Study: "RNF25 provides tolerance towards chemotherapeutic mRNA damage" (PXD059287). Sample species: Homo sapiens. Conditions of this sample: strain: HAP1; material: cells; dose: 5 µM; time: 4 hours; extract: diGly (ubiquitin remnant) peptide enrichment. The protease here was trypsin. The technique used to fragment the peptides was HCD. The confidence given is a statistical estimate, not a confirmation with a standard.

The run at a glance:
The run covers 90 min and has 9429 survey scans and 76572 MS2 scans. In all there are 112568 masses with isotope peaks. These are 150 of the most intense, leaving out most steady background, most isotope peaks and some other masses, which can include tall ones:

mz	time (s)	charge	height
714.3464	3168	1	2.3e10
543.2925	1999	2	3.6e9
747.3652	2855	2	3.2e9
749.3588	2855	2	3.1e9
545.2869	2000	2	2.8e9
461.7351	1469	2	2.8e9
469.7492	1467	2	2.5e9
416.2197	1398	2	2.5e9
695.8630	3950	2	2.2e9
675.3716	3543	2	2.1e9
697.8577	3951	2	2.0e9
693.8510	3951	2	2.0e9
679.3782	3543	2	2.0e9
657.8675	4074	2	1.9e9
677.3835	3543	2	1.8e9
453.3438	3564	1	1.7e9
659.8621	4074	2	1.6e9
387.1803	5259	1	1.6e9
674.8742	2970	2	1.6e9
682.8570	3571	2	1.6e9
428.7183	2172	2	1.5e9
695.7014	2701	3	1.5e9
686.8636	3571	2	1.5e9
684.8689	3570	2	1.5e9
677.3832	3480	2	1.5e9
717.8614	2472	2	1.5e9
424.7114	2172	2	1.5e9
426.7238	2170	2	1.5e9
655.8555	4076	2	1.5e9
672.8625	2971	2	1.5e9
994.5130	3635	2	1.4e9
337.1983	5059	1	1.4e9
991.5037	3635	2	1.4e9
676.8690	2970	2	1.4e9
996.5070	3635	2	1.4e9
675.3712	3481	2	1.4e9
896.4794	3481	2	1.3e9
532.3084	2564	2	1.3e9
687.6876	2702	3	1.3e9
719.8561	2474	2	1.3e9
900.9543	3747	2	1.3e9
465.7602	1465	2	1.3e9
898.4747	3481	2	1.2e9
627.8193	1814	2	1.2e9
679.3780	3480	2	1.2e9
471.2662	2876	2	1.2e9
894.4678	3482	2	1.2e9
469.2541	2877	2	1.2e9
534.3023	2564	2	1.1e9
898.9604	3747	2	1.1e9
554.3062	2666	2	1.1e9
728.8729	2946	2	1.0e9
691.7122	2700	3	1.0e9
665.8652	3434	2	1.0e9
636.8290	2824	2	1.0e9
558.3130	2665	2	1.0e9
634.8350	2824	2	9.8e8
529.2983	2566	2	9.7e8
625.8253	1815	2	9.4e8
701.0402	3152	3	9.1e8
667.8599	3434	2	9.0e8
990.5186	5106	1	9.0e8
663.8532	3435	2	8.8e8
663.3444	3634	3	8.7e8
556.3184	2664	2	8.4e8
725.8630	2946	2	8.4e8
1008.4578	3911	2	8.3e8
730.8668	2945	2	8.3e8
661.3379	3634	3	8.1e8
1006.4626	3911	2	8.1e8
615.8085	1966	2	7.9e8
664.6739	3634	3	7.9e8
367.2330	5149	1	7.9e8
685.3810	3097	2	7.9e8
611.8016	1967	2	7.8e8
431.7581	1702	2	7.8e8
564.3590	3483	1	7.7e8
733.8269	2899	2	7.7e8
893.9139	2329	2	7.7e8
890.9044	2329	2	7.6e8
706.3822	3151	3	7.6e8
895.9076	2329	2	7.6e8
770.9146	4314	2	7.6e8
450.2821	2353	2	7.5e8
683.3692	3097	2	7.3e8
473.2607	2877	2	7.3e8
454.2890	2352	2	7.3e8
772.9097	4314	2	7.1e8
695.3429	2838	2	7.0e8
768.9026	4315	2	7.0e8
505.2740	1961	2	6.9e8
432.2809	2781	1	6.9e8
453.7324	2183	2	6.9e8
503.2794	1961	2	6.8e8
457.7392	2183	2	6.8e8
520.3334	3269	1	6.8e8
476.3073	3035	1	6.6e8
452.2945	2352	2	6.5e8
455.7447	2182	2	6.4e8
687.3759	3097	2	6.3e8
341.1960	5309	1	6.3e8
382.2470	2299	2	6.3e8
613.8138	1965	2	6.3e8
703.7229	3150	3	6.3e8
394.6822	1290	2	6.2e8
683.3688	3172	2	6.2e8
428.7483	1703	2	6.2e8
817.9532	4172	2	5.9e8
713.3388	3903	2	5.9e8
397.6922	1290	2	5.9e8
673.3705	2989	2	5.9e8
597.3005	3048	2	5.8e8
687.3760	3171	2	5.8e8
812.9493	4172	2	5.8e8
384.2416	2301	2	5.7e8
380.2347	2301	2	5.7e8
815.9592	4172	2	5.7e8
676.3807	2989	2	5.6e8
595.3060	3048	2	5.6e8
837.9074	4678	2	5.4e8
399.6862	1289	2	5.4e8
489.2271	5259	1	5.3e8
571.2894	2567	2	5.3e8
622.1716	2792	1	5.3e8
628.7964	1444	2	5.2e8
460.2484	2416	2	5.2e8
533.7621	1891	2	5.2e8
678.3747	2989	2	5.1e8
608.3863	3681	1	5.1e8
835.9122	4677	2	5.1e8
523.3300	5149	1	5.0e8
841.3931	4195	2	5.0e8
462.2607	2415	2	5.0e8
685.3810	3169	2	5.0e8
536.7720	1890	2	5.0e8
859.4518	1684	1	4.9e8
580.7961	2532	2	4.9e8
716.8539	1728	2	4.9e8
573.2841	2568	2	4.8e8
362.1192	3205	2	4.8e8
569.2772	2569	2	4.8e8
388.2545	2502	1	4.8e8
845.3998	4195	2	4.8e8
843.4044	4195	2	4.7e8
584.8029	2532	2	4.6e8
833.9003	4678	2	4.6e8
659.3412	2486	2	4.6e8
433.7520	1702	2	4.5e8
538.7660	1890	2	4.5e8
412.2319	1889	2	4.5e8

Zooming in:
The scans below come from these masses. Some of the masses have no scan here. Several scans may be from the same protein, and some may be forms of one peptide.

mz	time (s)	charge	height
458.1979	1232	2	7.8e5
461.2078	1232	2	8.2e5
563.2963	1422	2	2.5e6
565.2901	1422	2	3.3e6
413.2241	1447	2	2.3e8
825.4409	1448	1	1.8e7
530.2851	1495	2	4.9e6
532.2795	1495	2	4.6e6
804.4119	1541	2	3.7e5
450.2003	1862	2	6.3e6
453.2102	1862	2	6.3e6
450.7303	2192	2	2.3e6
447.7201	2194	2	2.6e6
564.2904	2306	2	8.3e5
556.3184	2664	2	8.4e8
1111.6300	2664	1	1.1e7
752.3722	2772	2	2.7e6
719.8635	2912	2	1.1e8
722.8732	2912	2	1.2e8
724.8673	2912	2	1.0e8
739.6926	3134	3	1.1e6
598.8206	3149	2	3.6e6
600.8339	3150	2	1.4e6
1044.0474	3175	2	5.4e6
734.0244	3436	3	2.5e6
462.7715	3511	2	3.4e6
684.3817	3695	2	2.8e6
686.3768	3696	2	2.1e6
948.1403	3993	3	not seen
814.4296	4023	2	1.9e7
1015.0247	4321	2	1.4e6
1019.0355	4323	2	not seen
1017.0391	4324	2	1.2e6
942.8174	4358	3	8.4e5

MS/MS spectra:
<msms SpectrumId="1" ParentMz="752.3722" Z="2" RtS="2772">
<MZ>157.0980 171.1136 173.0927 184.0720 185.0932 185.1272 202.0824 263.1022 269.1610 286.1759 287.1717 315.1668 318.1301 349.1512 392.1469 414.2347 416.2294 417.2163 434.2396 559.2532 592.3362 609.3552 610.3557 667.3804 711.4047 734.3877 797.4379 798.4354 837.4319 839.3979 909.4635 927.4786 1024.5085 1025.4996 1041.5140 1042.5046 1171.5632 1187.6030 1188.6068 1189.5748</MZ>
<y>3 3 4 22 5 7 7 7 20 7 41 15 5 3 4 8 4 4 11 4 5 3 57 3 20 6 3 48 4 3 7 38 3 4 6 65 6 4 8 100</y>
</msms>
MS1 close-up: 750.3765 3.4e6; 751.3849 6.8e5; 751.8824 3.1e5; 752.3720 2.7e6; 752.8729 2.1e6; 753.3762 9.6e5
Identified fragments:
185.1272,y1 +R[Label:13C(6)15N(4)]
286.1759,y2 +T
414.2347,y3 +Q
610.3557,y5 +PV
711.4047,y6 +T
798.4354,y7 +S
927.4786,y8 +E
1042.5046,y9 +D
1189.5748,y10 +F
202.0824,b3 +GSG
315.1668,b4 +I
909.4635,y8-H2O
1171.5632,y10-H2O
184.0720,b3-H2O
559.2532,b6-H2O
287.1717,a4
171.1136,int GI
263.1022,int FD
318.1301,int EST
392.1469,int FDE
Putative peptide: GSGIFDESTPVQTR[Label:13C(6)15N(4)]
Match confidence: 99%
From: Jupiter microtubule associated homolog 2 (JPT2, Q9H910)

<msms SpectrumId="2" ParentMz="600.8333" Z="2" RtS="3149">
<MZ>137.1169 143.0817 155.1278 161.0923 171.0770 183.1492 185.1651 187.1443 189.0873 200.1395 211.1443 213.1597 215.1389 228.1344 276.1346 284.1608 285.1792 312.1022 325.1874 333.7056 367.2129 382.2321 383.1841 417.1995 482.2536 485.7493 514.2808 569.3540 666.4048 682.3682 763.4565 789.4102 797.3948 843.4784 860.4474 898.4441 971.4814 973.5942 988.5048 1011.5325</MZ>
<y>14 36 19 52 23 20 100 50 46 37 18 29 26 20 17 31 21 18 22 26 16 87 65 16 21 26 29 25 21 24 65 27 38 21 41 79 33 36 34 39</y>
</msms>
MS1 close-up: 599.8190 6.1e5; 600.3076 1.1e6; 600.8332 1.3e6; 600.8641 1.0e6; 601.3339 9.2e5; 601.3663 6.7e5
Identified fragments:
367.2129,y3 +TDK[Label:2H(4)]
514.2808,y4 +F
789.4102,y6 +FQ
860.4474,y7 +A
988.5048,y8 +Q
213.1597,b2 +LV
971.4814,y8-NH3
485.7493,y8-H2O^2
185.1651,a2
Putative peptide: LVQAFQFTDK[Label:2H(4)]
Match confidence: 99%
From: Peroxiredoxin-1 (PRDX1, Q06830)

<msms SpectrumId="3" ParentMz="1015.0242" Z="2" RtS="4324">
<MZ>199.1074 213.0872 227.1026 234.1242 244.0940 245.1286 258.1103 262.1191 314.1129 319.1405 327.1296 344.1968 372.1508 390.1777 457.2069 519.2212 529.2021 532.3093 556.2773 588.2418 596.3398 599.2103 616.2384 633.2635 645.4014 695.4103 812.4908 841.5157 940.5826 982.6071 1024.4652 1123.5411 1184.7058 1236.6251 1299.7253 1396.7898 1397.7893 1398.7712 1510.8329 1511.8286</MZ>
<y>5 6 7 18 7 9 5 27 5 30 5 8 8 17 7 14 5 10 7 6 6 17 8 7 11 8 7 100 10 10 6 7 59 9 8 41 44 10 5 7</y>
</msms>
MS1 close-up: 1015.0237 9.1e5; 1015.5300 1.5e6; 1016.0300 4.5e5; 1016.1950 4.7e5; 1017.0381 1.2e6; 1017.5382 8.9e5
Identified fragments:
532.3093,y5
841.5157,y8 +PVL
940.5826,y9 +V
1184.7058,y11 +PF
1299.7253,y12 +D
1396.7898,y13 +P
1510.8329,y14 +N
262.1191,b2 +NF
319.1405,b3 +G
390.1777,b4 +A
519.2212,b5 +E
633.2635,b6 +N
616.2384,b6-NH3
234.1242,a2
213.0872,int PD
244.0940,int EN
245.1286,int PF
258.1103,int GAE
327.1296,int NPD
344.1968,int PFV
372.1508,int GAEN
457.2069,int PDPF
556.2773,int PDPFV
596.3398,int PVLNTA
1397.7893,y13 M+1
1511.8286,y14 M+1
Putative peptide: NFGAENPDPFVPVLNTAVK
Match confidence: 99%
From: HEAT repeat-containing protein 1 (HEATR1, Q9H583)

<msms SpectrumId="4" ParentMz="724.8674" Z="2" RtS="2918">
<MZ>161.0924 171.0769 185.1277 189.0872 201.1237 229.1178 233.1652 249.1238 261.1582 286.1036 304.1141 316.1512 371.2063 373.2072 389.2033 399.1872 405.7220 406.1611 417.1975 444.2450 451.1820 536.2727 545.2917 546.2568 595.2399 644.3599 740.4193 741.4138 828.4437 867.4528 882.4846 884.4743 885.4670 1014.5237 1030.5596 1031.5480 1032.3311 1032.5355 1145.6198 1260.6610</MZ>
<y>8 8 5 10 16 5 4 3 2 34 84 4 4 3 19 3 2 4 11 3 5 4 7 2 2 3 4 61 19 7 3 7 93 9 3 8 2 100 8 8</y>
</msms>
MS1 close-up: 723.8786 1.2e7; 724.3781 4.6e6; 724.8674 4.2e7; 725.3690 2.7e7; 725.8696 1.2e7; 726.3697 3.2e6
Identified fragments:
185.1277,y1 +R[Label:13C(6)15N(4)]
373.2072,y3 +TS
444.2450,y4 +A
545.2917,y5 +T
644.3599,y6 +V
741.4138,y7 +P
371.2063,y7^2
828.4437,y8 +S
885.4670,y9 +G
1032.5355,y10 +F
1145.6198,y11 +I
189.0872,b2 +TS
304.1141,b3 +D
417.1975,b4 +I
405.7220,y8-H2O^2
867.4528,y9-H2O
1014.5237,y10-H2O
171.0769,b2-H2O
286.1036,b3-H2O
399.1872,b4-H2O
546.2568,b5-H2O
161.0924,a2
389.2033,a4
201.1237,int VT
229.1178,int DI
233.1652,int IF-CO
261.1582,int IF
316.1512,int SDI
Putative peptide: TSDIFGSPVTATSR[Label:13C(6)15N(4)]
Match confidence: 99%
From: Jupiter microtubule associated homolog 2 (JPT2, Q9H910)

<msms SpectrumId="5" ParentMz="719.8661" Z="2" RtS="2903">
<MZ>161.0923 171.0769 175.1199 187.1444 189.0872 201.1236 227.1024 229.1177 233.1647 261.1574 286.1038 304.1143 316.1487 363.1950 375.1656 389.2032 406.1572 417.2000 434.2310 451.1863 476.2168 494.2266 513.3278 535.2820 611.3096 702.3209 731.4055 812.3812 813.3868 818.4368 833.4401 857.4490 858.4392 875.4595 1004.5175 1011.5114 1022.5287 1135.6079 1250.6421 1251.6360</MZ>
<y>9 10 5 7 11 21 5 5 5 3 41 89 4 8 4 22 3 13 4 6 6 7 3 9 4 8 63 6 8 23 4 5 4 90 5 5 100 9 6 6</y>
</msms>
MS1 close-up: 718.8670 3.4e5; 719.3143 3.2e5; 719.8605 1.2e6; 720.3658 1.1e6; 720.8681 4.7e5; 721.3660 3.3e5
Against scan 4, this peptide measures about 10.00 Da lighter. Recurring here: that scan's b2, b3 and b4. Shifted by that mass: that scan's y1 to 175.1199, y3 to 363.1950, y4 to 434.2310, y5 to 535.2820, y7 to 731.4055.
Identified fragments:
175.1199,y1 +R
363.1950,y3 +TS
434.2310,y4 +A
535.2820,y5 +T
731.4055,y7 +PV
818.4368,y8 +S
875.4595,y9 +G
1022.5287,y10 +F
1135.6079,y11 +I
1250.6421,y12 +D
189.0872,b2 +TS
304.1143,b3 +D
417.2000,b4 +I
857.4490,y9-H2O
858.4392,y9-NH3
1004.5175,y10-H2O
171.0769,b2-H2O
286.1038,b3-H2O
161.0923,a2
389.2032,a4
201.1236,int VT
229.1177,int DI
316.1487,int SDI
1251.6360,y12 M+1
Putative peptide: TSDIFGSPVTATSR
Match confidence: 99%
From: Jupiter microtubule associated homolog 2 (JPT2, Q9H910)

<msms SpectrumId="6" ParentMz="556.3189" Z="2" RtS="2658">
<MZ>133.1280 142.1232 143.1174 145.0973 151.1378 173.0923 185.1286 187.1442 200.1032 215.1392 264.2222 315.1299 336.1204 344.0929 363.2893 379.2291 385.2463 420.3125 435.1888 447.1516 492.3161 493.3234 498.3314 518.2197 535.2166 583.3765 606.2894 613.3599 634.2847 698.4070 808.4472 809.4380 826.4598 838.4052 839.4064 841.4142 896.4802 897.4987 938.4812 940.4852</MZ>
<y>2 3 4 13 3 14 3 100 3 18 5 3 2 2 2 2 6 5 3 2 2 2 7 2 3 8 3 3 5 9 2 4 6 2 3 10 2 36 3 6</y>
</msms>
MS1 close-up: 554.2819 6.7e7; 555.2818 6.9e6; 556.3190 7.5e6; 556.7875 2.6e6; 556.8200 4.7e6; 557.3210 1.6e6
Identified fragments:
151.1378,y1 +K[Label:2H(4)]
264.2222,y2 +L
363.2893,y3 +V
420.3125,y4 +G
583.3765,y5 +Y
698.4070,y6 +D
826.4598,y7 +Q
897.4987,y8 +A
215.1392,b2 +TI
133.1280,y1-H2O
808.4472,y7-H2O
809.4380,y7-NH3
187.1442,a2
185.1286,int IA
200.1032,int AQ
315.1299,int AQD
336.1204,int DYG
435.1888,int DYGV
Putative peptide: TIAQDYGVLK[Label:2H(4)]
Match confidence: 99%
From: Peroxiredoxin-1 (PRDX1, Q06830)

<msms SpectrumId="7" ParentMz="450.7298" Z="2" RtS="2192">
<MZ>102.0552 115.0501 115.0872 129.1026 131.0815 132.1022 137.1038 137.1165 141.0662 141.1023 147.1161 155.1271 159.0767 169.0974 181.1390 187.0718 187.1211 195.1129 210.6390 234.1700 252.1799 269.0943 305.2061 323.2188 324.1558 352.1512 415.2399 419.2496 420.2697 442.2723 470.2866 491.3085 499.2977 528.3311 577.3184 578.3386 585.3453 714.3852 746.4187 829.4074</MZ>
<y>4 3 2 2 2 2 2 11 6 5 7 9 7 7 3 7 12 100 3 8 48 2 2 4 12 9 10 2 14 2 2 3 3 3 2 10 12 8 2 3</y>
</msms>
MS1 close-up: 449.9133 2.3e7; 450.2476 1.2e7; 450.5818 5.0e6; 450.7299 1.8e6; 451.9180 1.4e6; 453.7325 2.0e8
Identified fragments:
181.1390,y1 +R[Label:13C(6)]
415.2399,y3 +SF
528.3311,y4 +I
585.3453,y5 +G
714.3852,y6 +E
829.4074,y7 +D
187.0718,b2 +AD
159.0767,a2
102.0552,imm E
Putative peptide: ADEGISFR[Label:13C(6)]
Match confidence: 90%
From: Peroxiredoxin-1 (PRDX1, Q06830)

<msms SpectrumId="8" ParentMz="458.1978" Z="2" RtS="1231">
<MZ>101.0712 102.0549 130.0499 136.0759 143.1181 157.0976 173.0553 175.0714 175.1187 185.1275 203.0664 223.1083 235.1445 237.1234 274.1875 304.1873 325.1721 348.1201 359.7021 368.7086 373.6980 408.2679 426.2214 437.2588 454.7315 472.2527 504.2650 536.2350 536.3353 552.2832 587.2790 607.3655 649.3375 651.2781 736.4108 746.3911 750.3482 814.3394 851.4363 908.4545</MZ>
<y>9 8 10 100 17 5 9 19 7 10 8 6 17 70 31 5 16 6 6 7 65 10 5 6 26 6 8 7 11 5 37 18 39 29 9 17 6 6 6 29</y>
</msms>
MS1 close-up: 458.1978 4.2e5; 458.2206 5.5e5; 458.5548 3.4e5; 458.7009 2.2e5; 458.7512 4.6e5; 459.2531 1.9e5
Identified fragments:
175.1187,y1 +R
274.1875,y2 +V
651.2781,y5 +DM[Oxidation]D
814.3394,y6 +Y
472.2527,y4-CH4SO
587.2790,y5-CH4SO
237.1234,a2
136.0759,imm Y
Putative peptide: TYDM[Oxidation]DVR
Match confidence: 98%
From: Gamma-tubulin complex component 6 (TUBGCP6, Q96RT7)

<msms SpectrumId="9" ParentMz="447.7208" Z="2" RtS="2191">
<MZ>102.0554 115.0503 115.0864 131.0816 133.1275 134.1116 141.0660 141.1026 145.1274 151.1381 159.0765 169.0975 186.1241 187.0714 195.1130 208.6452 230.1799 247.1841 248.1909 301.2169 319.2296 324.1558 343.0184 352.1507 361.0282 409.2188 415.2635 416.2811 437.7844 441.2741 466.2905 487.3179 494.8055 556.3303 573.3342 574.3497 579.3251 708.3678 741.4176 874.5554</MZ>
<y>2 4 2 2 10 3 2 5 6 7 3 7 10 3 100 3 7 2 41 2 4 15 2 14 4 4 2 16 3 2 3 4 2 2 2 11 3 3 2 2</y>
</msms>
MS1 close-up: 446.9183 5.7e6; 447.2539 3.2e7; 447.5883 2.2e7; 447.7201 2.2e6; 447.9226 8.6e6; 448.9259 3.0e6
Identified fragments:
409.2188,y3 +SFR
579.3251,y5 +GI
708.3678,y6 +E
187.0714,b2 +AD
159.0765,a2
102.0554,imm E
Putative peptide: ADEGISFR
Match confidence: 45%
From: Peroxiredoxin-1 (PRDX1, Q06830), if the peptide is right

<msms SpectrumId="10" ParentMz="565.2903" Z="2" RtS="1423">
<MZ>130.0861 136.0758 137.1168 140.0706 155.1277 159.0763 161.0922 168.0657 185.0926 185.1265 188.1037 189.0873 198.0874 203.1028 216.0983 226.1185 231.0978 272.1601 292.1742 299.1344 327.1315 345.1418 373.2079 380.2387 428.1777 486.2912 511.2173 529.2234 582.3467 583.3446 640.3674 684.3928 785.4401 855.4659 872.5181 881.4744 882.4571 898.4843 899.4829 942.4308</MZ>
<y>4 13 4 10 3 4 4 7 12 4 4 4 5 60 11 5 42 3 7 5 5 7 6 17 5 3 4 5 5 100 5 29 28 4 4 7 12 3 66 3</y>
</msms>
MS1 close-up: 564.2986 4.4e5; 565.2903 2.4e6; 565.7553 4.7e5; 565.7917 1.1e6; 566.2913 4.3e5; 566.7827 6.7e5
Identified fragments:
185.1265,y1 +R[Label:13C(6)15N(4)]
272.1601,y2 +S
373.2079,y3 +T
486.2912,y4 +I
583.3446,y5 +P
292.1742,y5^2
684.3928,y6 +T
785.4401,y7 +T
899.4829,y8 +N
231.0978,b2 +TE
345.1418,b3 +N
881.4744,y8-H2O
882.4571,y8-NH3
327.1315,b3-H2O
428.1777,b4-H2O
529.2234,b5-H2O
203.1028,a2
161.0922,int TS-CO
188.1037,int NT-CO
189.0873,int TS
198.0874,int NT-H2O
216.0983,int NT
Putative peptide: TENTTPITSR[Label:13C(6)15N(4)]
Match confidence: 99%
From: Nucleoside diphosphate-linked moiety X motif 6 (NUDT6, P53370)

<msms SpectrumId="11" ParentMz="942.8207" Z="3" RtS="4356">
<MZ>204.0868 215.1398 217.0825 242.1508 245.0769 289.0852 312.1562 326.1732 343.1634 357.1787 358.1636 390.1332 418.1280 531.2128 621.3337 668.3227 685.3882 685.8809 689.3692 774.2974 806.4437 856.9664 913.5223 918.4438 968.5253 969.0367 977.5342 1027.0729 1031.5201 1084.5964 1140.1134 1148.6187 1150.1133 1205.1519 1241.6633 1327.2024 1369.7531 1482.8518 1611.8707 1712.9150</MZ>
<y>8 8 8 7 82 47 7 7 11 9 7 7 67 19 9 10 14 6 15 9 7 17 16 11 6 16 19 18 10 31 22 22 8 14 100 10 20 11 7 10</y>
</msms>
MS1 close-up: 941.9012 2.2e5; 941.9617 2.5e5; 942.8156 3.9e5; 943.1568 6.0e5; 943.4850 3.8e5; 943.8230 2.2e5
Identified fragments:
689.3692,y5
918.4438,y7 +ND
1031.5201,y8 +L
1241.6633,y10 +PL
621.3337,y10^2
1369.7531,y11 +K
685.3882,y11^2
1482.8518,y12 +I
1611.8707,y13 +E
806.4437,y13^2
1712.9150,y14 +T
856.9664,y14^2
913.5223,y15^2 +L
977.5342,y16^2 +Q
1027.0729,y17^2 +V
1084.5964,y18^2 +D
1148.6187,y19^2 +Q
1205.1519,y20^2 +L
1327.2024,y22^2 +DE
289.0852,b2 +[Acetyl]-MD
418.1280,b3 +E
531.2128,b4 +L
774.2974,b6 +QD
968.5253,y16-H2O^2
969.0367,y16-NH3^2
1140.1134,y19-NH3^2
390.1332,a3
215.1398,int LT
217.0825,int DE-CO
242.1508,int LQ
245.0769,int DE
343.1634,int QDV
357.1787,int LQD
358.1636,int DEL
Putative peptide: [Acetyl]-MDELQDVQLTEIKPLLNDK[GG]NGTR
Match confidence: 99%
From: Protein NDRG3 (NDRG3, Q9UGV2)

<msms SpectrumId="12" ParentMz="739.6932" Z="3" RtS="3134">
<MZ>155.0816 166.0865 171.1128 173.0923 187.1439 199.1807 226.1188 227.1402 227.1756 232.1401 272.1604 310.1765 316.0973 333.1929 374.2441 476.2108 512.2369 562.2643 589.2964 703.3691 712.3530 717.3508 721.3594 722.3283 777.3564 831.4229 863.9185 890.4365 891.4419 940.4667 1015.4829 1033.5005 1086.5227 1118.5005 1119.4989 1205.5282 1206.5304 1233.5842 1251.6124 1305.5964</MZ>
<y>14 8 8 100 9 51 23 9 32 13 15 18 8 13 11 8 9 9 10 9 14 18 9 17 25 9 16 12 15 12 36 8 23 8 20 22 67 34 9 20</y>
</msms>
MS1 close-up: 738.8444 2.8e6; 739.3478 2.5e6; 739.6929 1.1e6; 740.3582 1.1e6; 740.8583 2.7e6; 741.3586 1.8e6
Identified fragments:
310.1765,y2 +YK
512.2369,y4 +SD
712.3530,y6 +SL
940.4667,y8 +DI
863.9185,y14^2
173.0923,b2 +AT
155.0816,b2-H2O
226.1188,b3-H2O
272.1604,int TAV
Putative peptide: ATAVM[Oxidation]PDGQFK[GG]DISLSDYK with an M+1 precursor
Match confidence: 90%
From: Peroxiredoxin-1 (PRDX1, Q06830)

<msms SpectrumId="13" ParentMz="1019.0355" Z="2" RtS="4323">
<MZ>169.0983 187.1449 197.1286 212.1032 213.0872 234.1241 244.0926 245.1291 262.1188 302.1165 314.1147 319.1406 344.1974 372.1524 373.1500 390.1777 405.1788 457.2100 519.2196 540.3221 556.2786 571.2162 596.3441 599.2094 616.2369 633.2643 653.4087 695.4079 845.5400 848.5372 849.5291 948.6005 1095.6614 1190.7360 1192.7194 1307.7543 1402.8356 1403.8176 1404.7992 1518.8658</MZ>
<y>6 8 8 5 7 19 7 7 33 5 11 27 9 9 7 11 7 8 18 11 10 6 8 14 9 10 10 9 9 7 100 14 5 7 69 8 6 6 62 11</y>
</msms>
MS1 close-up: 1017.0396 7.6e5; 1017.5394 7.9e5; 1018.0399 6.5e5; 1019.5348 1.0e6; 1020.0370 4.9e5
Relative to scan 3, this peptide measures about 8.02 Da heavier. The peaks in common include that scan's b2, b3, b4, b5 and b6. Shifted by that mass: scan 3's y5 to 540.3221, y8 to 849.5291, y9 to 948.6005, y11 to 1192.7194, y12 to 1307.7543.
Identified fragments:
540.3221,y5
653.4087,y6 +L
849.5291,y8 +PV
948.6005,y9 +V
1095.6614,y10 +F
1192.7194,y11 +P
1307.7543,y12 +D
1404.7992,y13 +P
262.1188,b2 +NF
319.1406,b3 +G
390.1777,b4 +A
519.2196,b5 +E
633.2643,b6 +N
302.1165,b3-NH3
373.1500,b4-NH3
616.2369,b6-NH3
234.1241,a2
197.1286,int VP
212.1032,int NP
213.0872,int PD
244.0926,int EN
245.1291,int PF
344.1974,int PFV
372.1524,int GAEN
405.1788,int FGAE
457.2100,int PDPF
556.2786,int PDPFV
596.3441,int PVLNTA
Putative peptide: NFGAENPDPFVPVLNTAVK[Label:13C(6)15N(2)]
Match confidence: 99%
From: HEAT repeat-containing protein 1 (HEATR1, Q9H583)

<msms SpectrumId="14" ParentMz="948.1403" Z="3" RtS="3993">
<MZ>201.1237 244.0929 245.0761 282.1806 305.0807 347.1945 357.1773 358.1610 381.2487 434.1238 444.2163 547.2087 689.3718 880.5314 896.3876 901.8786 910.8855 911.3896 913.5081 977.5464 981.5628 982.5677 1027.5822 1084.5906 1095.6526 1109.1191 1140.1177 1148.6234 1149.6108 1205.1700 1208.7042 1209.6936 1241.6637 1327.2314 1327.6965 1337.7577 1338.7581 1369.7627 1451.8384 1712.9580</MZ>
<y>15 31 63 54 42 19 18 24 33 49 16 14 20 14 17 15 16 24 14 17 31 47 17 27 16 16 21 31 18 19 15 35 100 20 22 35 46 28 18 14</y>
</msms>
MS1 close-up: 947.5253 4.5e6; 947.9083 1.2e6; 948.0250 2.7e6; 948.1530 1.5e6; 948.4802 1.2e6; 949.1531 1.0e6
Compared with scan 11, the neutral mass is about 15.96 Da heavier. Shared peaks include that scan's y5, y10, y11, y15^2, y16^2, y18^2, y19^2 and y20^2.
Identified fragments:
689.3718,y5
1241.6637,y10
1369.7627,y11 +K
1712.9580,y14 +TEI
913.5081,y15^2 +L
977.5464,y16^2 +Q
1084.5906,y18^2 +DV
1148.6234,y19^2 +Q
1205.1700,y20^2 +L
305.0807,b2 +[Acetyl]-M[Oxidation]D
434.1238,b3 +E
547.2087,b4 +L
1140.1177,y19-NH3^2
357.1773,int LQD
358.1610,int DEL
Putative peptide: [Acetyl]-M[Oxidation]DELQDVQLTEIKPLLNDK[GG]NGTR
Match confidence: 90%
From: Protein NDRG3 (NDRG3, Q9UGV2)

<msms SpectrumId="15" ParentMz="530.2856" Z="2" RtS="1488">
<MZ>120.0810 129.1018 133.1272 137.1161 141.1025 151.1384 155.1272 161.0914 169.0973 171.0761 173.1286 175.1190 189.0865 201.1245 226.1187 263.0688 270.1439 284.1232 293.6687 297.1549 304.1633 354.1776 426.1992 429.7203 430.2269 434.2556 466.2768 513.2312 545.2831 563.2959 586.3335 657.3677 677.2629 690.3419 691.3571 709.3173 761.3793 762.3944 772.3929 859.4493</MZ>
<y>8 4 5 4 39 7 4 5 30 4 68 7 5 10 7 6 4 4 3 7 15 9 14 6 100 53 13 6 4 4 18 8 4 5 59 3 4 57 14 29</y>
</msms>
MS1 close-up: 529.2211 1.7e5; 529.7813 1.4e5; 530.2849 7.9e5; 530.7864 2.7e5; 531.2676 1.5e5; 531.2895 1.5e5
Identified fragments:
151.1384,y1 +K[Label:2H(4)]
434.2556,y4 +PGE
563.2959,y5 +E
691.3571,y7 +GA
762.3944,y8 +A
859.4493,y9 +P
430.2269,y9^2
201.1245,b2 +SI
133.1272,y1-H2O
545.2831,y5-H2O
173.1286,a2
141.1025,int PA-CO
169.0973,int PA
226.1187,int PAG
284.1232,int EPG
297.1549,int PAGA
426.1992,int PAGAE
Putative peptide: SIPAGAEPGEK[Label:2H(4)]
Match confidence: 99%
From: Jupiter microtubule associated homolog 2 (JPT2, Q9H910)

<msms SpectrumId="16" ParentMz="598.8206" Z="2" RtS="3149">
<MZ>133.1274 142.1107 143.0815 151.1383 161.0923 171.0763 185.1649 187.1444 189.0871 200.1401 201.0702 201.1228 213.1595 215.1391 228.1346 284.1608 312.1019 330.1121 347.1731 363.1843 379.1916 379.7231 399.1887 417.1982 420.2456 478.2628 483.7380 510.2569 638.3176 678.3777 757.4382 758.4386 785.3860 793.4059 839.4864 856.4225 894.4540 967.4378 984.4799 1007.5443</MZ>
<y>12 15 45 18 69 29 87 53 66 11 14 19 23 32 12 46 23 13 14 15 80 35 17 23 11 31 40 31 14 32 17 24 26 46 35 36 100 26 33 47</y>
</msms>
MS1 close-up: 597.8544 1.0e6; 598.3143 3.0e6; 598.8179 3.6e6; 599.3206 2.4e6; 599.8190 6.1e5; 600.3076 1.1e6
Relative to scan 2, this peptide measures about 4.03 Da lighter. The peaks in common include that scan's b2. Shifted by that mass: scan 2's y3 to 363.1843, y4 to 510.2569, y6 to 785.3860, y7 to 856.4225, y8 to 984.4799.
Identified fragments:
363.1843,y3 +TDK
510.2569,y4 +F
638.3176,y5 +Q
785.3860,y6 +F
856.4225,y7 +A
984.4799,y8 +Q
213.1595,b2 +LV
483.7380,y8-H2O^2
185.1649,a2
347.1731,int QAF
Putative peptide: LVQAFQFTDK
Match confidence: 99%
From: Peroxiredoxin-1 (PRDX1, Q06830)

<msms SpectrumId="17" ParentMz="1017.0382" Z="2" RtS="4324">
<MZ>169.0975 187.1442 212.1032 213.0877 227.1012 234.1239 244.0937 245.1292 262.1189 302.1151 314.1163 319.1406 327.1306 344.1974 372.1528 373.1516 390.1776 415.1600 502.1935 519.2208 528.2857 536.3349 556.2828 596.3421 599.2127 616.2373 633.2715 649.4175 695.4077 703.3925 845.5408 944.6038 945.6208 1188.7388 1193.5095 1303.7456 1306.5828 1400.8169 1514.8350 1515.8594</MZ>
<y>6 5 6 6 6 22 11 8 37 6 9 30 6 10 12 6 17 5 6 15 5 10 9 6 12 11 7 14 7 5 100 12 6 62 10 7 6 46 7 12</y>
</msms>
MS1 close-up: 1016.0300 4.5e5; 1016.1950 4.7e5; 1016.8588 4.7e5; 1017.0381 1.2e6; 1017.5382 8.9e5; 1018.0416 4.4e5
Against scan 3, the neutral mass is about 4.03 Da heavier. Shared peaks include that scan's b2, b3, b4, b5 and b6. Shifted by that mass: that scan's y5 to 536.3349, y8 to 845.5408, y9 to 944.6038, y11 to 1188.7388, y12 to 1303.7456.
Identified fragments:
536.3349,y5
649.4175,y6 +L
845.5408,y8 +PV
944.6038,y9 +V
1188.7388,y11 +PF
1303.7456,y12 +D
1400.8169,y13 +P
1514.8350,y14 +N
262.1189,b2 +NF
319.1406,b3 +G
390.1776,b4 +A
519.2208,b5 +E
633.2715,b6 +N
302.1151,b3-NH3
373.1516,b4-NH3
502.1935,b5-NH3
616.2373,b6-NH3
234.1239,a2
212.1032,int NP
213.0877,int PD
244.0937,int EN
245.1292,int PF
327.1306,int NPD
344.1974,int PFV
372.1528,int GAEN
596.3421,int PVLNTA
Putative peptide: NFGAENPDPFVPVLNTAVK[Label:2H(4)]
Match confidence: 99%
From: HEAT repeat-containing protein 1 (HEATR1, Q9H583)

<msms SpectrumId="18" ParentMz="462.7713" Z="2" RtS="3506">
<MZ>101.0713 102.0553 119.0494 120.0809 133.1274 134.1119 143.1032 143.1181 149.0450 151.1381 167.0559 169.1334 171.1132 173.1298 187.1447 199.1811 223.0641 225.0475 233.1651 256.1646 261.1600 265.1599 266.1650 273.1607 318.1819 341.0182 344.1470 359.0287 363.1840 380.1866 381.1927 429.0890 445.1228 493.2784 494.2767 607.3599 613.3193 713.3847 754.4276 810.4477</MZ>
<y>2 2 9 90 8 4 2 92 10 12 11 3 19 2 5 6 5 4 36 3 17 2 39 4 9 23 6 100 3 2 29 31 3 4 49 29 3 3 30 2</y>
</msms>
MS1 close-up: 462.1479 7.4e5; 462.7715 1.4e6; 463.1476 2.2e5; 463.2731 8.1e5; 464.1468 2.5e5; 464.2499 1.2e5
Identified fragments:
151.1381,y1 +K[Label:2H(4)]
266.1650,y2 +D
381.1927,y3 +D
494.2767,y4 +I
607.3599,y5 +I
754.4276,y6 +F
171.1132,b2 +GL
318.1819,b3 +F
133.1274,y1-H2O
134.1119,y1-NH3
363.1840,y3-H2O
143.1181,a2
233.1651,int LF-CO
261.1600,int LF
344.1470,int IDD
120.0809,imm F
Putative peptide: GLFIIDDK[Label:2H(4)]
Match confidence: 99%
From: Peroxiredoxin-1 (PRDX1, Q06830) (or a close relative)

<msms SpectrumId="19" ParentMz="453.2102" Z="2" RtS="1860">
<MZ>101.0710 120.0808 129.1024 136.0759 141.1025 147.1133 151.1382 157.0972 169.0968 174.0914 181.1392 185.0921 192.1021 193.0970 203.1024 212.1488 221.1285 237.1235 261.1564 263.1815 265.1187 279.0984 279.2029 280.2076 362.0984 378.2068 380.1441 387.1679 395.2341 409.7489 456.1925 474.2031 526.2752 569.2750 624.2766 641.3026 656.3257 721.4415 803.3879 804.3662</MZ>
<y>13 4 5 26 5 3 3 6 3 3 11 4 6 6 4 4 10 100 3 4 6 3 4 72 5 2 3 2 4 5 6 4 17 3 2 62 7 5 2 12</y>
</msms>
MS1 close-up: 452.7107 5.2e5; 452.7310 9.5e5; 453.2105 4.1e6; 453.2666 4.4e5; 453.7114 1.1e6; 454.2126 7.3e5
Identified fragments:
181.1392,y1 +R[Label:13C(6)]
280.2076,y2 +V
395.2341,y3 +D
526.2752,y4 +M
641.3026,y5 +D
804.3662,y6 +Y
265.1187,b2 +TY
380.1441,b3 +D
263.1815,y2-NH3
378.2068,y3-NH3
624.2766,y5-NH3
237.1235,a2
279.0984,int YD
136.0759,imm Y
Putative peptide: TYDMDVR[Label:13C(6)]
Match confidence: 99%
From: Gamma-tubulin complex component 6 (TUBGCP6, Q96RT7)

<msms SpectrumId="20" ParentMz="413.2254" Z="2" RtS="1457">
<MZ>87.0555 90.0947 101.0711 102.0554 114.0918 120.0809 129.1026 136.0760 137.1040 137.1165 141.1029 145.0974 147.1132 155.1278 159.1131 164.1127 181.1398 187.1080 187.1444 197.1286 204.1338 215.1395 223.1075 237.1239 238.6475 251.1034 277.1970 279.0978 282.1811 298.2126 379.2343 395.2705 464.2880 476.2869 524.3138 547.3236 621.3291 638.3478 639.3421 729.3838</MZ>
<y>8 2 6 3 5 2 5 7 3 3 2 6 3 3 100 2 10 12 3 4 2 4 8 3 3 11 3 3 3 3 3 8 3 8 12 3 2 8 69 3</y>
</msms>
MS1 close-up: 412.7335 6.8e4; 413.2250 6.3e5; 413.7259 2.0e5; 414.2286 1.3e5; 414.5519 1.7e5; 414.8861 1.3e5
Identified fragments:
181.1398,y1 +R[Label:13C(6)]
395.2705,y3 +TL
524.3138,y4 +E
639.3421,y5 +D
187.1080,b2 +SV
164.1127,y1-NH3
277.1970,y2-NH3
621.3291,y5-H2O
159.1131,a2
187.1444,int TL-CO
197.1286,int TL-H2O
215.1395,int TL
102.0554,imm E
Putative peptide: SVDETLR[Label:13C(6)]
Match confidence: 98%
From: Peroxiredoxin-1 (PRDX1, Q06830) (or a close relative)

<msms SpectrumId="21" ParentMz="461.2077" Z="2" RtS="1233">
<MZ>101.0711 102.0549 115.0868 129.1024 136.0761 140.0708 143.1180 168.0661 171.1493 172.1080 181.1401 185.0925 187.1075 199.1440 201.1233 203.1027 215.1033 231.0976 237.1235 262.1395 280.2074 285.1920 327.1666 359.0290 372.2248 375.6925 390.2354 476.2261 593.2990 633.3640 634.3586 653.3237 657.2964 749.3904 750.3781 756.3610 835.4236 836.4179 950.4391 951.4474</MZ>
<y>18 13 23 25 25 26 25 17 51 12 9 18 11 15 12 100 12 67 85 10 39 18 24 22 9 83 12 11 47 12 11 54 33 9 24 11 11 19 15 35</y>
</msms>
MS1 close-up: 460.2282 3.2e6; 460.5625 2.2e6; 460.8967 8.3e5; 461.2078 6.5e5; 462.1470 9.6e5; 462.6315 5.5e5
Compared with scan 8, this peptide measures about 6.02 Da heavier. Moved by the same mass: that scan's y1 to 181.1401, y2 to 280.2074, y5 to 657.2964.
Identified fragments:
181.1401,y1 +R[Label:13C(6)]
280.2074,y2 +V
657.2964,y5 +DM[Oxidation]D
593.2990,y5-CH4SO
756.3610,y6-CH4SO
237.1235,a2
136.0761,imm Y
Putative peptide: TYDM[Oxidation]DVR[Label:13C(6)]
Match confidence: 50%
From: Gamma-tubulin complex component 6 (TUBGCP6, Q96RT7), if the peptide is right

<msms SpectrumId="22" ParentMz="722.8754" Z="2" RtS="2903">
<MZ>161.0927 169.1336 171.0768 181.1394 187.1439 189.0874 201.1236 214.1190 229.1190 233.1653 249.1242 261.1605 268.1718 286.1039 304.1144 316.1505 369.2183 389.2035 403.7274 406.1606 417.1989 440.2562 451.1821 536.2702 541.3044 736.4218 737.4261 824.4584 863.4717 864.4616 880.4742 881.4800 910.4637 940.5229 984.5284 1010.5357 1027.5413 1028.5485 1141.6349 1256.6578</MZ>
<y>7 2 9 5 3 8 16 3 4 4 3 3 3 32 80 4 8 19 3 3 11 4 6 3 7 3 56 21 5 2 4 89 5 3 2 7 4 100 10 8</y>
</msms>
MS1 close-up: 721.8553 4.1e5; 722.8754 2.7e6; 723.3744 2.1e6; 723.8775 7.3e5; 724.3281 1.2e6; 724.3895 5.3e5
Compared with scan 5, the neutral mass is about 6.02 Da heavier. Recurring here: that scan's b2, b3 and b4. Shifted by that mass: that scan's y1 to 181.1394, y3 to 369.2183, y4 to 440.2562, y5 to 541.3044, y7 to 737.4261.
Identified fragments:
181.1394,y1 +R[Label:13C(6)]
268.1718,y2 +S
369.2183,y3 +T
440.2562,y4 +A
541.3044,y5 +T
737.4261,y7 +PV
824.4584,y8 +S
881.4800,y9 +G
1028.5485,y10 +F
1141.6349,y11 +I
1256.6578,y12 +D
189.0874,b2 +TS
304.1144,b3 +D
417.1989,b4 +I
403.7274,y8-H2O^2
863.4717,y9-H2O
864.4616,y9-NH3
1010.5357,y10-H2O
171.0768,b2-H2O
286.1039,b3-H2O
161.0927,a2
389.2035,a4
201.1236,int VT
229.1190,int DI
233.1653,int IF-CO
261.1605,int IF
316.1505,int SDI
Putative peptide: TSDIFGSPVTATSR[Label:13C(6)]
Match confidence: 99%
From: Jupiter microtubule associated homolog 2 (JPT2, Q9H910)

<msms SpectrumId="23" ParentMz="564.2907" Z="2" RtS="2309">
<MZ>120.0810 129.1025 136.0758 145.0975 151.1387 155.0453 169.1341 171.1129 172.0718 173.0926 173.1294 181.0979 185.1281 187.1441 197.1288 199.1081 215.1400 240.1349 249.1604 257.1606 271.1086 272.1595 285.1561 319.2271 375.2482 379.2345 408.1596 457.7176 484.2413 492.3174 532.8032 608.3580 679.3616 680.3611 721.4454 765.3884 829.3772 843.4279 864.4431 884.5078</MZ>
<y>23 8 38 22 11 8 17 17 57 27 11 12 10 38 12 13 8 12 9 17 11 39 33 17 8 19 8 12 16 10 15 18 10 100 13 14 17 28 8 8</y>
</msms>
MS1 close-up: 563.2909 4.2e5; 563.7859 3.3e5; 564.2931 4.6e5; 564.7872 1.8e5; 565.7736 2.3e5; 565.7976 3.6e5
Identified fragments:
185.1281,y1 +R[Label:13C(6)15N(4)]
272.1595,y2 +S
484.2413,y4 +PD
680.3611,y6 +PV
843.4279,y7 +Y
172.0718,b2 +GN
285.1561,b3 +I
155.0453,b2-NH3
257.1606,a3
169.1341,int PV-CO
197.1288,int PV
136.0758,imm Y
Putative peptide: GNIYPVPDSR[Label:13C(6)15N(4)]
Match confidence: 99%
From: L-2-hydroxyglutarate dehydrogenase, mitochondrial (L2HGDH, Q9H9P8)

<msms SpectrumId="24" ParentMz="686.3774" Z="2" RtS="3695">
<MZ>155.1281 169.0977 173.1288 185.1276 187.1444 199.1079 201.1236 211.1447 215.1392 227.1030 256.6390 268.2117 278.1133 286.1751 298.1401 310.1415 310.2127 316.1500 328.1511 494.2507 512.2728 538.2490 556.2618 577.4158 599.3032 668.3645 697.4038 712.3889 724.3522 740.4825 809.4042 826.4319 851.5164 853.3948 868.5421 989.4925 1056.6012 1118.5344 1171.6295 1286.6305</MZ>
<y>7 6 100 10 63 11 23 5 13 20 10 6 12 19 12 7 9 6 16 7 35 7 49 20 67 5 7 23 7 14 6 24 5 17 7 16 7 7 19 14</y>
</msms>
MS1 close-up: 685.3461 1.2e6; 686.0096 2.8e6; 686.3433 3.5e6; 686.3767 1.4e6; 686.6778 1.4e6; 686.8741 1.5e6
Identified fragments:
155.1281,y1 +K[Label:13C(6)15N(2)]
268.2117,y2 +I
577.4158,y5 +PIV
740.4825,y6 +Y
868.5421,y7 +Q
1056.6012,y9 +GM
1171.6295,y10 +D
201.1236,b2 +SI
316.1500,b3 +D
851.5164,y7-NH3
298.1401,b3-H2O
173.1288,a2
310.2127,int PIV
Putative peptide: SIDGMQYPIVIK[Label:13C(6)15N(2)]
Match confidence: 99%
From: L-2-hydroxyglutarate dehydrogenase, mitochondrial (L2HGDH, Q9H9P8)

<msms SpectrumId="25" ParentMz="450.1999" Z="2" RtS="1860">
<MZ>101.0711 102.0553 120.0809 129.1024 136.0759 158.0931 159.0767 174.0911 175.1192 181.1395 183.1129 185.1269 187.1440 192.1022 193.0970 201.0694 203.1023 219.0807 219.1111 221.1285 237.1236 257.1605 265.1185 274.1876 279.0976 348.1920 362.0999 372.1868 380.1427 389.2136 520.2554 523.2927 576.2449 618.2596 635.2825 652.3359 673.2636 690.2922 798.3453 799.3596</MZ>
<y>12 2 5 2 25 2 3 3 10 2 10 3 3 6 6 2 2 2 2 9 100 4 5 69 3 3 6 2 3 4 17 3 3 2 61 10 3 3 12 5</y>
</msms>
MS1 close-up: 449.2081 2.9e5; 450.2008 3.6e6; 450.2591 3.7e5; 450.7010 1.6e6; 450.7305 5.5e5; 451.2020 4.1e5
Relative to scan 19, the neutral mass is about 6.02 Da lighter. Shared peaks include scan 19's b2 and b3. Moved by the same mass: that scan's y1 to 175.1192, y2 to 274.1876, y3 to 389.2136, y4 to 520.2554, y5 to 635.2825.
Identified fragments:
175.1192,y1 +R
274.1876,y2 +V
389.2136,y3 +D
520.2554,y4 +M
635.2825,y5 +D
798.3453,y6 +Y
265.1185,b2 +TY
380.1427,b3 +D
158.0931,y1-NH3
257.1605,y2-NH3
372.1868,y3-NH3
618.2596,y5-NH3
237.1236,a2
279.0976,int YD
362.0999,int DMD
136.0759,imm Y
Putative peptide: TYDMDVR
Match confidence: 99%
From: Gamma-tubulin complex component 6 (TUBGCP6, Q96RT7)

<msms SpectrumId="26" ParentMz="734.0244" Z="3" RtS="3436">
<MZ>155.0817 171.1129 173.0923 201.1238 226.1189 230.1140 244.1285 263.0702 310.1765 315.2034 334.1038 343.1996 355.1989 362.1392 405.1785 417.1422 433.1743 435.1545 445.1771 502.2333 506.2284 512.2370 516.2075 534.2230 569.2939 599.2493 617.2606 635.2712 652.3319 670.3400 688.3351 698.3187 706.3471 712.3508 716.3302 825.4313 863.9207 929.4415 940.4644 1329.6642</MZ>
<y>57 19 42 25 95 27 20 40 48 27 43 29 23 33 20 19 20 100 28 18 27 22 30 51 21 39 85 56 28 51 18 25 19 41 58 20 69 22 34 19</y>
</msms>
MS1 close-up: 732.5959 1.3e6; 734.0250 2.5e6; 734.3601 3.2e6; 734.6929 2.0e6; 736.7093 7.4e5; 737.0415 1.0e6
Identified fragments:
310.1765,y2 +YK
512.2370,y4 +SD
712.3508,y6 +SL
825.4313,y7 +I
940.4644,y8 +D
1329.6642,y10 +FK[GG]
863.9207,y14^2
929.4415,y15^2 +M
173.0923,b2 +AT
244.1285,b3 +A
343.1996,b4 +V
155.0817,b2-H2O
226.1189,b3-H2O
315.2034,a4
Putative peptide: ATAVMPDGQFK[GG]DISLSDYK
Match confidence: 99%
From: Peroxiredoxin-1 (PRDX1, Q06830)

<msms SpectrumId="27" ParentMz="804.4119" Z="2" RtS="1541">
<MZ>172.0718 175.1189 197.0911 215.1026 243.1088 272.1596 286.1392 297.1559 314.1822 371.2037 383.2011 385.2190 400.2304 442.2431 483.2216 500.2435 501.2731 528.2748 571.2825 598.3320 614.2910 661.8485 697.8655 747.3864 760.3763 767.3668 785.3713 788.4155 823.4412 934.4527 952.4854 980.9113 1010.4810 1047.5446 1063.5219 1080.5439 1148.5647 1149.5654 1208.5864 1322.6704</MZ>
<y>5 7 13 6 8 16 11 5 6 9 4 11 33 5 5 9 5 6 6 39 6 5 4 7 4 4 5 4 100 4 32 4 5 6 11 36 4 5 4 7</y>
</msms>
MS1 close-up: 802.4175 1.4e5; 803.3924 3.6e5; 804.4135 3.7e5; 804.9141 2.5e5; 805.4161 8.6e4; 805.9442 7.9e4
Identified fragments:
175.1189,y1 +R
400.2304,y4 +PGA
501.2731,y5 +T
598.3320,y6 +P
823.4412,y8 +PQ
952.4854,y9 +E
1080.5439,y10 +Q
1322.6704,y11 +K[GG]
661.8485,y11^2
215.1026,b2 +[Acetyl]-TA
286.1392,b3 +A
528.2748,b4 +K[GG]
785.3713,b6 +QE
1010.4810,b8 +PQ
1208.5864,b10 +PT
383.2011,y4-NH3
1063.5219,y10-NH3
197.0911,b2-H2O
767.3668,b6-H2O
314.1822,int AK[GG]
371.2037,int K[GG]Q
385.2190,int AAK[GG]
442.2431,int AK[GG]Q
483.2216,int QEPQ
500.2435,int K[GG]QE
571.2825,int AK[GG]QE
Putative peptide: [Acetyl]-TAAK[GG]QEPQPTPGAR
Match confidence: 99%
From: Isoform 3 of Inactive dipeptidyl peptidase 10 (DPP10, Q8N608-3)

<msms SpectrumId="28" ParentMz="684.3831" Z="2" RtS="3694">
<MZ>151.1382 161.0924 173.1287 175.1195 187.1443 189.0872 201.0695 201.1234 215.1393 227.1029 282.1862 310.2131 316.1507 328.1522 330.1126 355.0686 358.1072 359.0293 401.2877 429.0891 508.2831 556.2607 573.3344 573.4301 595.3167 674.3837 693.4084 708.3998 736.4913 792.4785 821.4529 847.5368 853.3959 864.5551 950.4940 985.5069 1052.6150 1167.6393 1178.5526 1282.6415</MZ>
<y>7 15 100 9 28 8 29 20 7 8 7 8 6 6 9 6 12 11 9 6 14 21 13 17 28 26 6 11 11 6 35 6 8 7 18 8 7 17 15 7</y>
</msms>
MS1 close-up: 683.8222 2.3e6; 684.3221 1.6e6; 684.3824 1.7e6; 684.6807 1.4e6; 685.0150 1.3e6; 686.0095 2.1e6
Against scan 24, this peptide measures about 3.99 Da lighter. Shared peaks include that scan's b2 and b3. Shifted by that mass: scan 24's y1 to 151.1382, y5 to 573.4301, y6 to 736.4913, y7 to 864.5551, y9 to 1052.6150.
Identified fragments:
151.1382,y1 +K[Label:2H(4)]
573.4301,y5
736.4913,y6 +Y
864.5551,y7 +Q
1052.6150,y9 +GM
1167.6393,y10 +D
201.1234,b2 +SI
316.1507,b3 +D
173.1287,a2
310.2131,int PIV
Putative peptide: SIDGMQYPIVIK[Label:2H(4)]
Match confidence: 99%
From: L-2-hydroxyglutarate dehydrogenase, mitochondrial (L2HGDH, Q9H9P8)

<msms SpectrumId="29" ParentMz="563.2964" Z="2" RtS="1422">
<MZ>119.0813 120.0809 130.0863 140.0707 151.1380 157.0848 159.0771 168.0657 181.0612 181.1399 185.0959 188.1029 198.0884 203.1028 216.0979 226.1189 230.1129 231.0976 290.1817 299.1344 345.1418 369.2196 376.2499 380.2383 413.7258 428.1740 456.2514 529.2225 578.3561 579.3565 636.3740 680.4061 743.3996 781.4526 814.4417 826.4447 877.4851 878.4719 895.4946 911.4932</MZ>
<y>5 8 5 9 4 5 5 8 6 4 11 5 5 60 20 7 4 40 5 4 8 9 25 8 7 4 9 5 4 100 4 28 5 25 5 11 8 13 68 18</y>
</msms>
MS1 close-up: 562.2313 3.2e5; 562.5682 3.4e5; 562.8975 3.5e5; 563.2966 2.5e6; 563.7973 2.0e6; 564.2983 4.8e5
Against scan 10, this peptide measures about 3.99 Da lighter. Shared peaks include scan 10's b2 and b3. Moved by the same mass, divided by the ion's charge: scan 10's y1 to 181.1399, y3 to 369.2196, y5 to 579.3565, y5^2 to 290.1817, y6 to 680.4061.
Identified fragments:
181.1399,y1 +R[Label:13C(6)]
369.2196,y3 +TS
579.3565,y5 +PI
290.1817,y5^2
680.4061,y6 +T
781.4526,y7 +T
895.4946,y8 +N
231.0976,b2 +TE
345.1418,b3 +N
877.4851,y8-H2O
878.4719,y8-NH3
428.1740,b4-H2O
529.2225,b5-H2O
203.1028,a2
188.1029,int NT-CO
198.0884,int NT-H2O
216.0979,int NT
Putative peptide: TENTTPITSR[Label:13C(6)]
Match confidence: 99%
From: Nucleoside diphosphate-linked moiety X motif 6 (NUDT6, P53370)

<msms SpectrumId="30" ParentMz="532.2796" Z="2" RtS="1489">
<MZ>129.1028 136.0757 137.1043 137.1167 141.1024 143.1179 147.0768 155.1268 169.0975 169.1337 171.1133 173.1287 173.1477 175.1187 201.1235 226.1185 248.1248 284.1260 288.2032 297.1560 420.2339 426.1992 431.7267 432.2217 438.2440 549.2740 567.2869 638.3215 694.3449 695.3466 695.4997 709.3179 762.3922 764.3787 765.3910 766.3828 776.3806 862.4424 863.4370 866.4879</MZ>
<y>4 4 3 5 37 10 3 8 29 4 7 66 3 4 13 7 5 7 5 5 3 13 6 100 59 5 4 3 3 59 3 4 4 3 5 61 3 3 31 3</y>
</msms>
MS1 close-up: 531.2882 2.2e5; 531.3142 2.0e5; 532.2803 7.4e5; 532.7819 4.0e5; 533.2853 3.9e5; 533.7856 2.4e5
Against scan 15, the neutral mass is about 3.99 Da heavier. The peaks in common include scan 15's b2. Shifted by that mass: that scan's y1 to 155.1268, y4 to 438.2440, y5 to 567.2869, y7 to 695.3466, y8 to 766.3828.
Identified fragments:
155.1268,y1 +K[Label:13C(6)15N(2)]
438.2440,y4 +PGE
567.2869,y5 +E
638.3215,y6 +A
695.3466,y7 +G
766.3828,y8 +A
863.4370,y9 +P
432.2217,y9^2
201.1235,b2 +SI
137.1167,y1-H2O
420.2339,y4-H2O
549.2740,y5-H2O
173.1287,a2
141.1024,int PA-CO
169.0975,int PA
226.1185,int PAG
284.1260,int EPG
297.1560,int PAGA
426.1992,int PAGAE
Putative peptide: SIPAGAEPGEK[Label:13C(6)15N(2)]
Match confidence: 99%
From: Jupiter microtubule associated homolog 2 (JPT2, Q9H910)

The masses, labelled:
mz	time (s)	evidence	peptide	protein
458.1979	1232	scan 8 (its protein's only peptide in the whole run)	TYDM[Oxidation]DVR	TUBGCP6 (rests on one peptide)
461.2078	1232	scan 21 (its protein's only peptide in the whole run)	TYDM[Oxidation]DVR[Label:13C(6)] (uncertain)	TUBGCP6, if the peptide is right (rests on one peptide)
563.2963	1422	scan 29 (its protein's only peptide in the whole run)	TENTTPITSR[Label:13C(6)]	NUDT6 (rests on one peptide)
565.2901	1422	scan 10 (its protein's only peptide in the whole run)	TENTTPITSR[Label:13C(6)15N(4)]	NUDT6 (rests on one peptide)
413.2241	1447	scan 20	SVDETLR[Label:13C(6)]	PRDX1 (or a close relative)
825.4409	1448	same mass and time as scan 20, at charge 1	SVDETLR[Label:13C(6)]	PRDX1 (or a close relative)
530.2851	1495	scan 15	SIPAGAEPGEK[Label:2H(4)]	JPT2
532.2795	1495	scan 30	SIPAGAEPGEK[Label:13C(6)15N(2)]	JPT2
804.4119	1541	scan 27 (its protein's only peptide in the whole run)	[Acetyl]-TAAK[GG]QEPQPTPGAR	DPP10 (rests on one peptide)
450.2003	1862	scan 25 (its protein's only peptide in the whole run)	TYDMDVR	TUBGCP6 (rests on one peptide)
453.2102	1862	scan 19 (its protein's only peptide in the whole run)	TYDMDVR[Label:13C(6)]	TUBGCP6 (rests on one peptide)
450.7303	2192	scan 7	ADEGISFR[Label:13C(6)]	PRDX1
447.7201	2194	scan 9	ADEGISFR (only a guess)	PRDX1, if the peptide is right
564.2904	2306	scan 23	GNIYPVPDSR[Label:13C(6)15N(4)]	L2HGDH
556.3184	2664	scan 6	TIAQDYGVLK[Label:2H(4)]	PRDX1
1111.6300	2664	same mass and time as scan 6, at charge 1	TIAQDYGVLK[Label:2H(4)]	PRDX1
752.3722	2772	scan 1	GSGIFDESTPVQTR[Label:13C(6)15N(4)]	JPT2
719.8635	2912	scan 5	TSDIFGSPVTATSR	JPT2
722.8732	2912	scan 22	TSDIFGSPVTATSR[Label:13C(6)]	JPT2
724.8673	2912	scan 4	TSDIFGSPVTATSR[Label:13C(6)15N(4)]	JPT2
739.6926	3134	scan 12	ATAVM[Oxidation]PDGQFK[GG]DISLSDYK with an M+1 precursor	PRDX1
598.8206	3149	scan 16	LVQAFQFTDK	PRDX1
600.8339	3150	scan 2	LVQAFQFTDK[Label:2H(4)]	PRDX1
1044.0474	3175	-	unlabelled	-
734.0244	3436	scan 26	ATAVMPDGQFK[GG]DISLSDYK	PRDX1
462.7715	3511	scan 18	GLFIIDDK[Label:2H(4)]	PRDX1 (or a close relative)
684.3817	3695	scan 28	SIDGMQYPIVIK[Label:2H(4)]	L2HGDH
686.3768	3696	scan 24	SIDGMQYPIVIK[Label:13C(6)15N(2)]	L2HGDH
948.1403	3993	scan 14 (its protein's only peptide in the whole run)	[Acetyl]-M[Oxidation]DELQDVQLTEIKPLLNDK[GG]NGTR	NDRG3 (rests on one peptide)
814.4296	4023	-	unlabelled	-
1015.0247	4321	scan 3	NFGAENPDPFVPVLNTAVK	HEATR1
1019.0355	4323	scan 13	NFGAENPDPFVPVLNTAVK[Label:13C(6)15N(2)]	HEATR1
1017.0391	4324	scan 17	NFGAENPDPFVPVLNTAVK[Label:2H(4)]	HEATR1
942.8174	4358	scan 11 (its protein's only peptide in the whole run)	[Acetyl]-MDELQDVQLTEIKPLLNDK[GG]NGTR	NDRG3 (rests on one peptide)

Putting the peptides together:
- Scans 1, 4, 5, 15, 22 and 30: 3 peptides of Jupiter microtubule associated homolog 2 (JPT2, Q9H910). These scans cover residues 68-81, 91-104 and 132-142 of its 190 residues.
- Scans 2, 6, 7, 12, 16, 18, 20 and 26: 6 peptides of Peroxiredoxin-1 (PRDX1, Q06830). These scans cover residues 17-35, 111-136 and 152-168 of its 199 residues. 2 of the peptides could also come from a close relative. Scan 9 may belong here too.
- Scans 23, 24 and 28: 2 peptides of L-2-hydroxyglutarate dehydrogenase, mitochondrial (L2HGDH, Q9H9P8). These scans cover residues 232-243 and 298-307 of its 463 residues.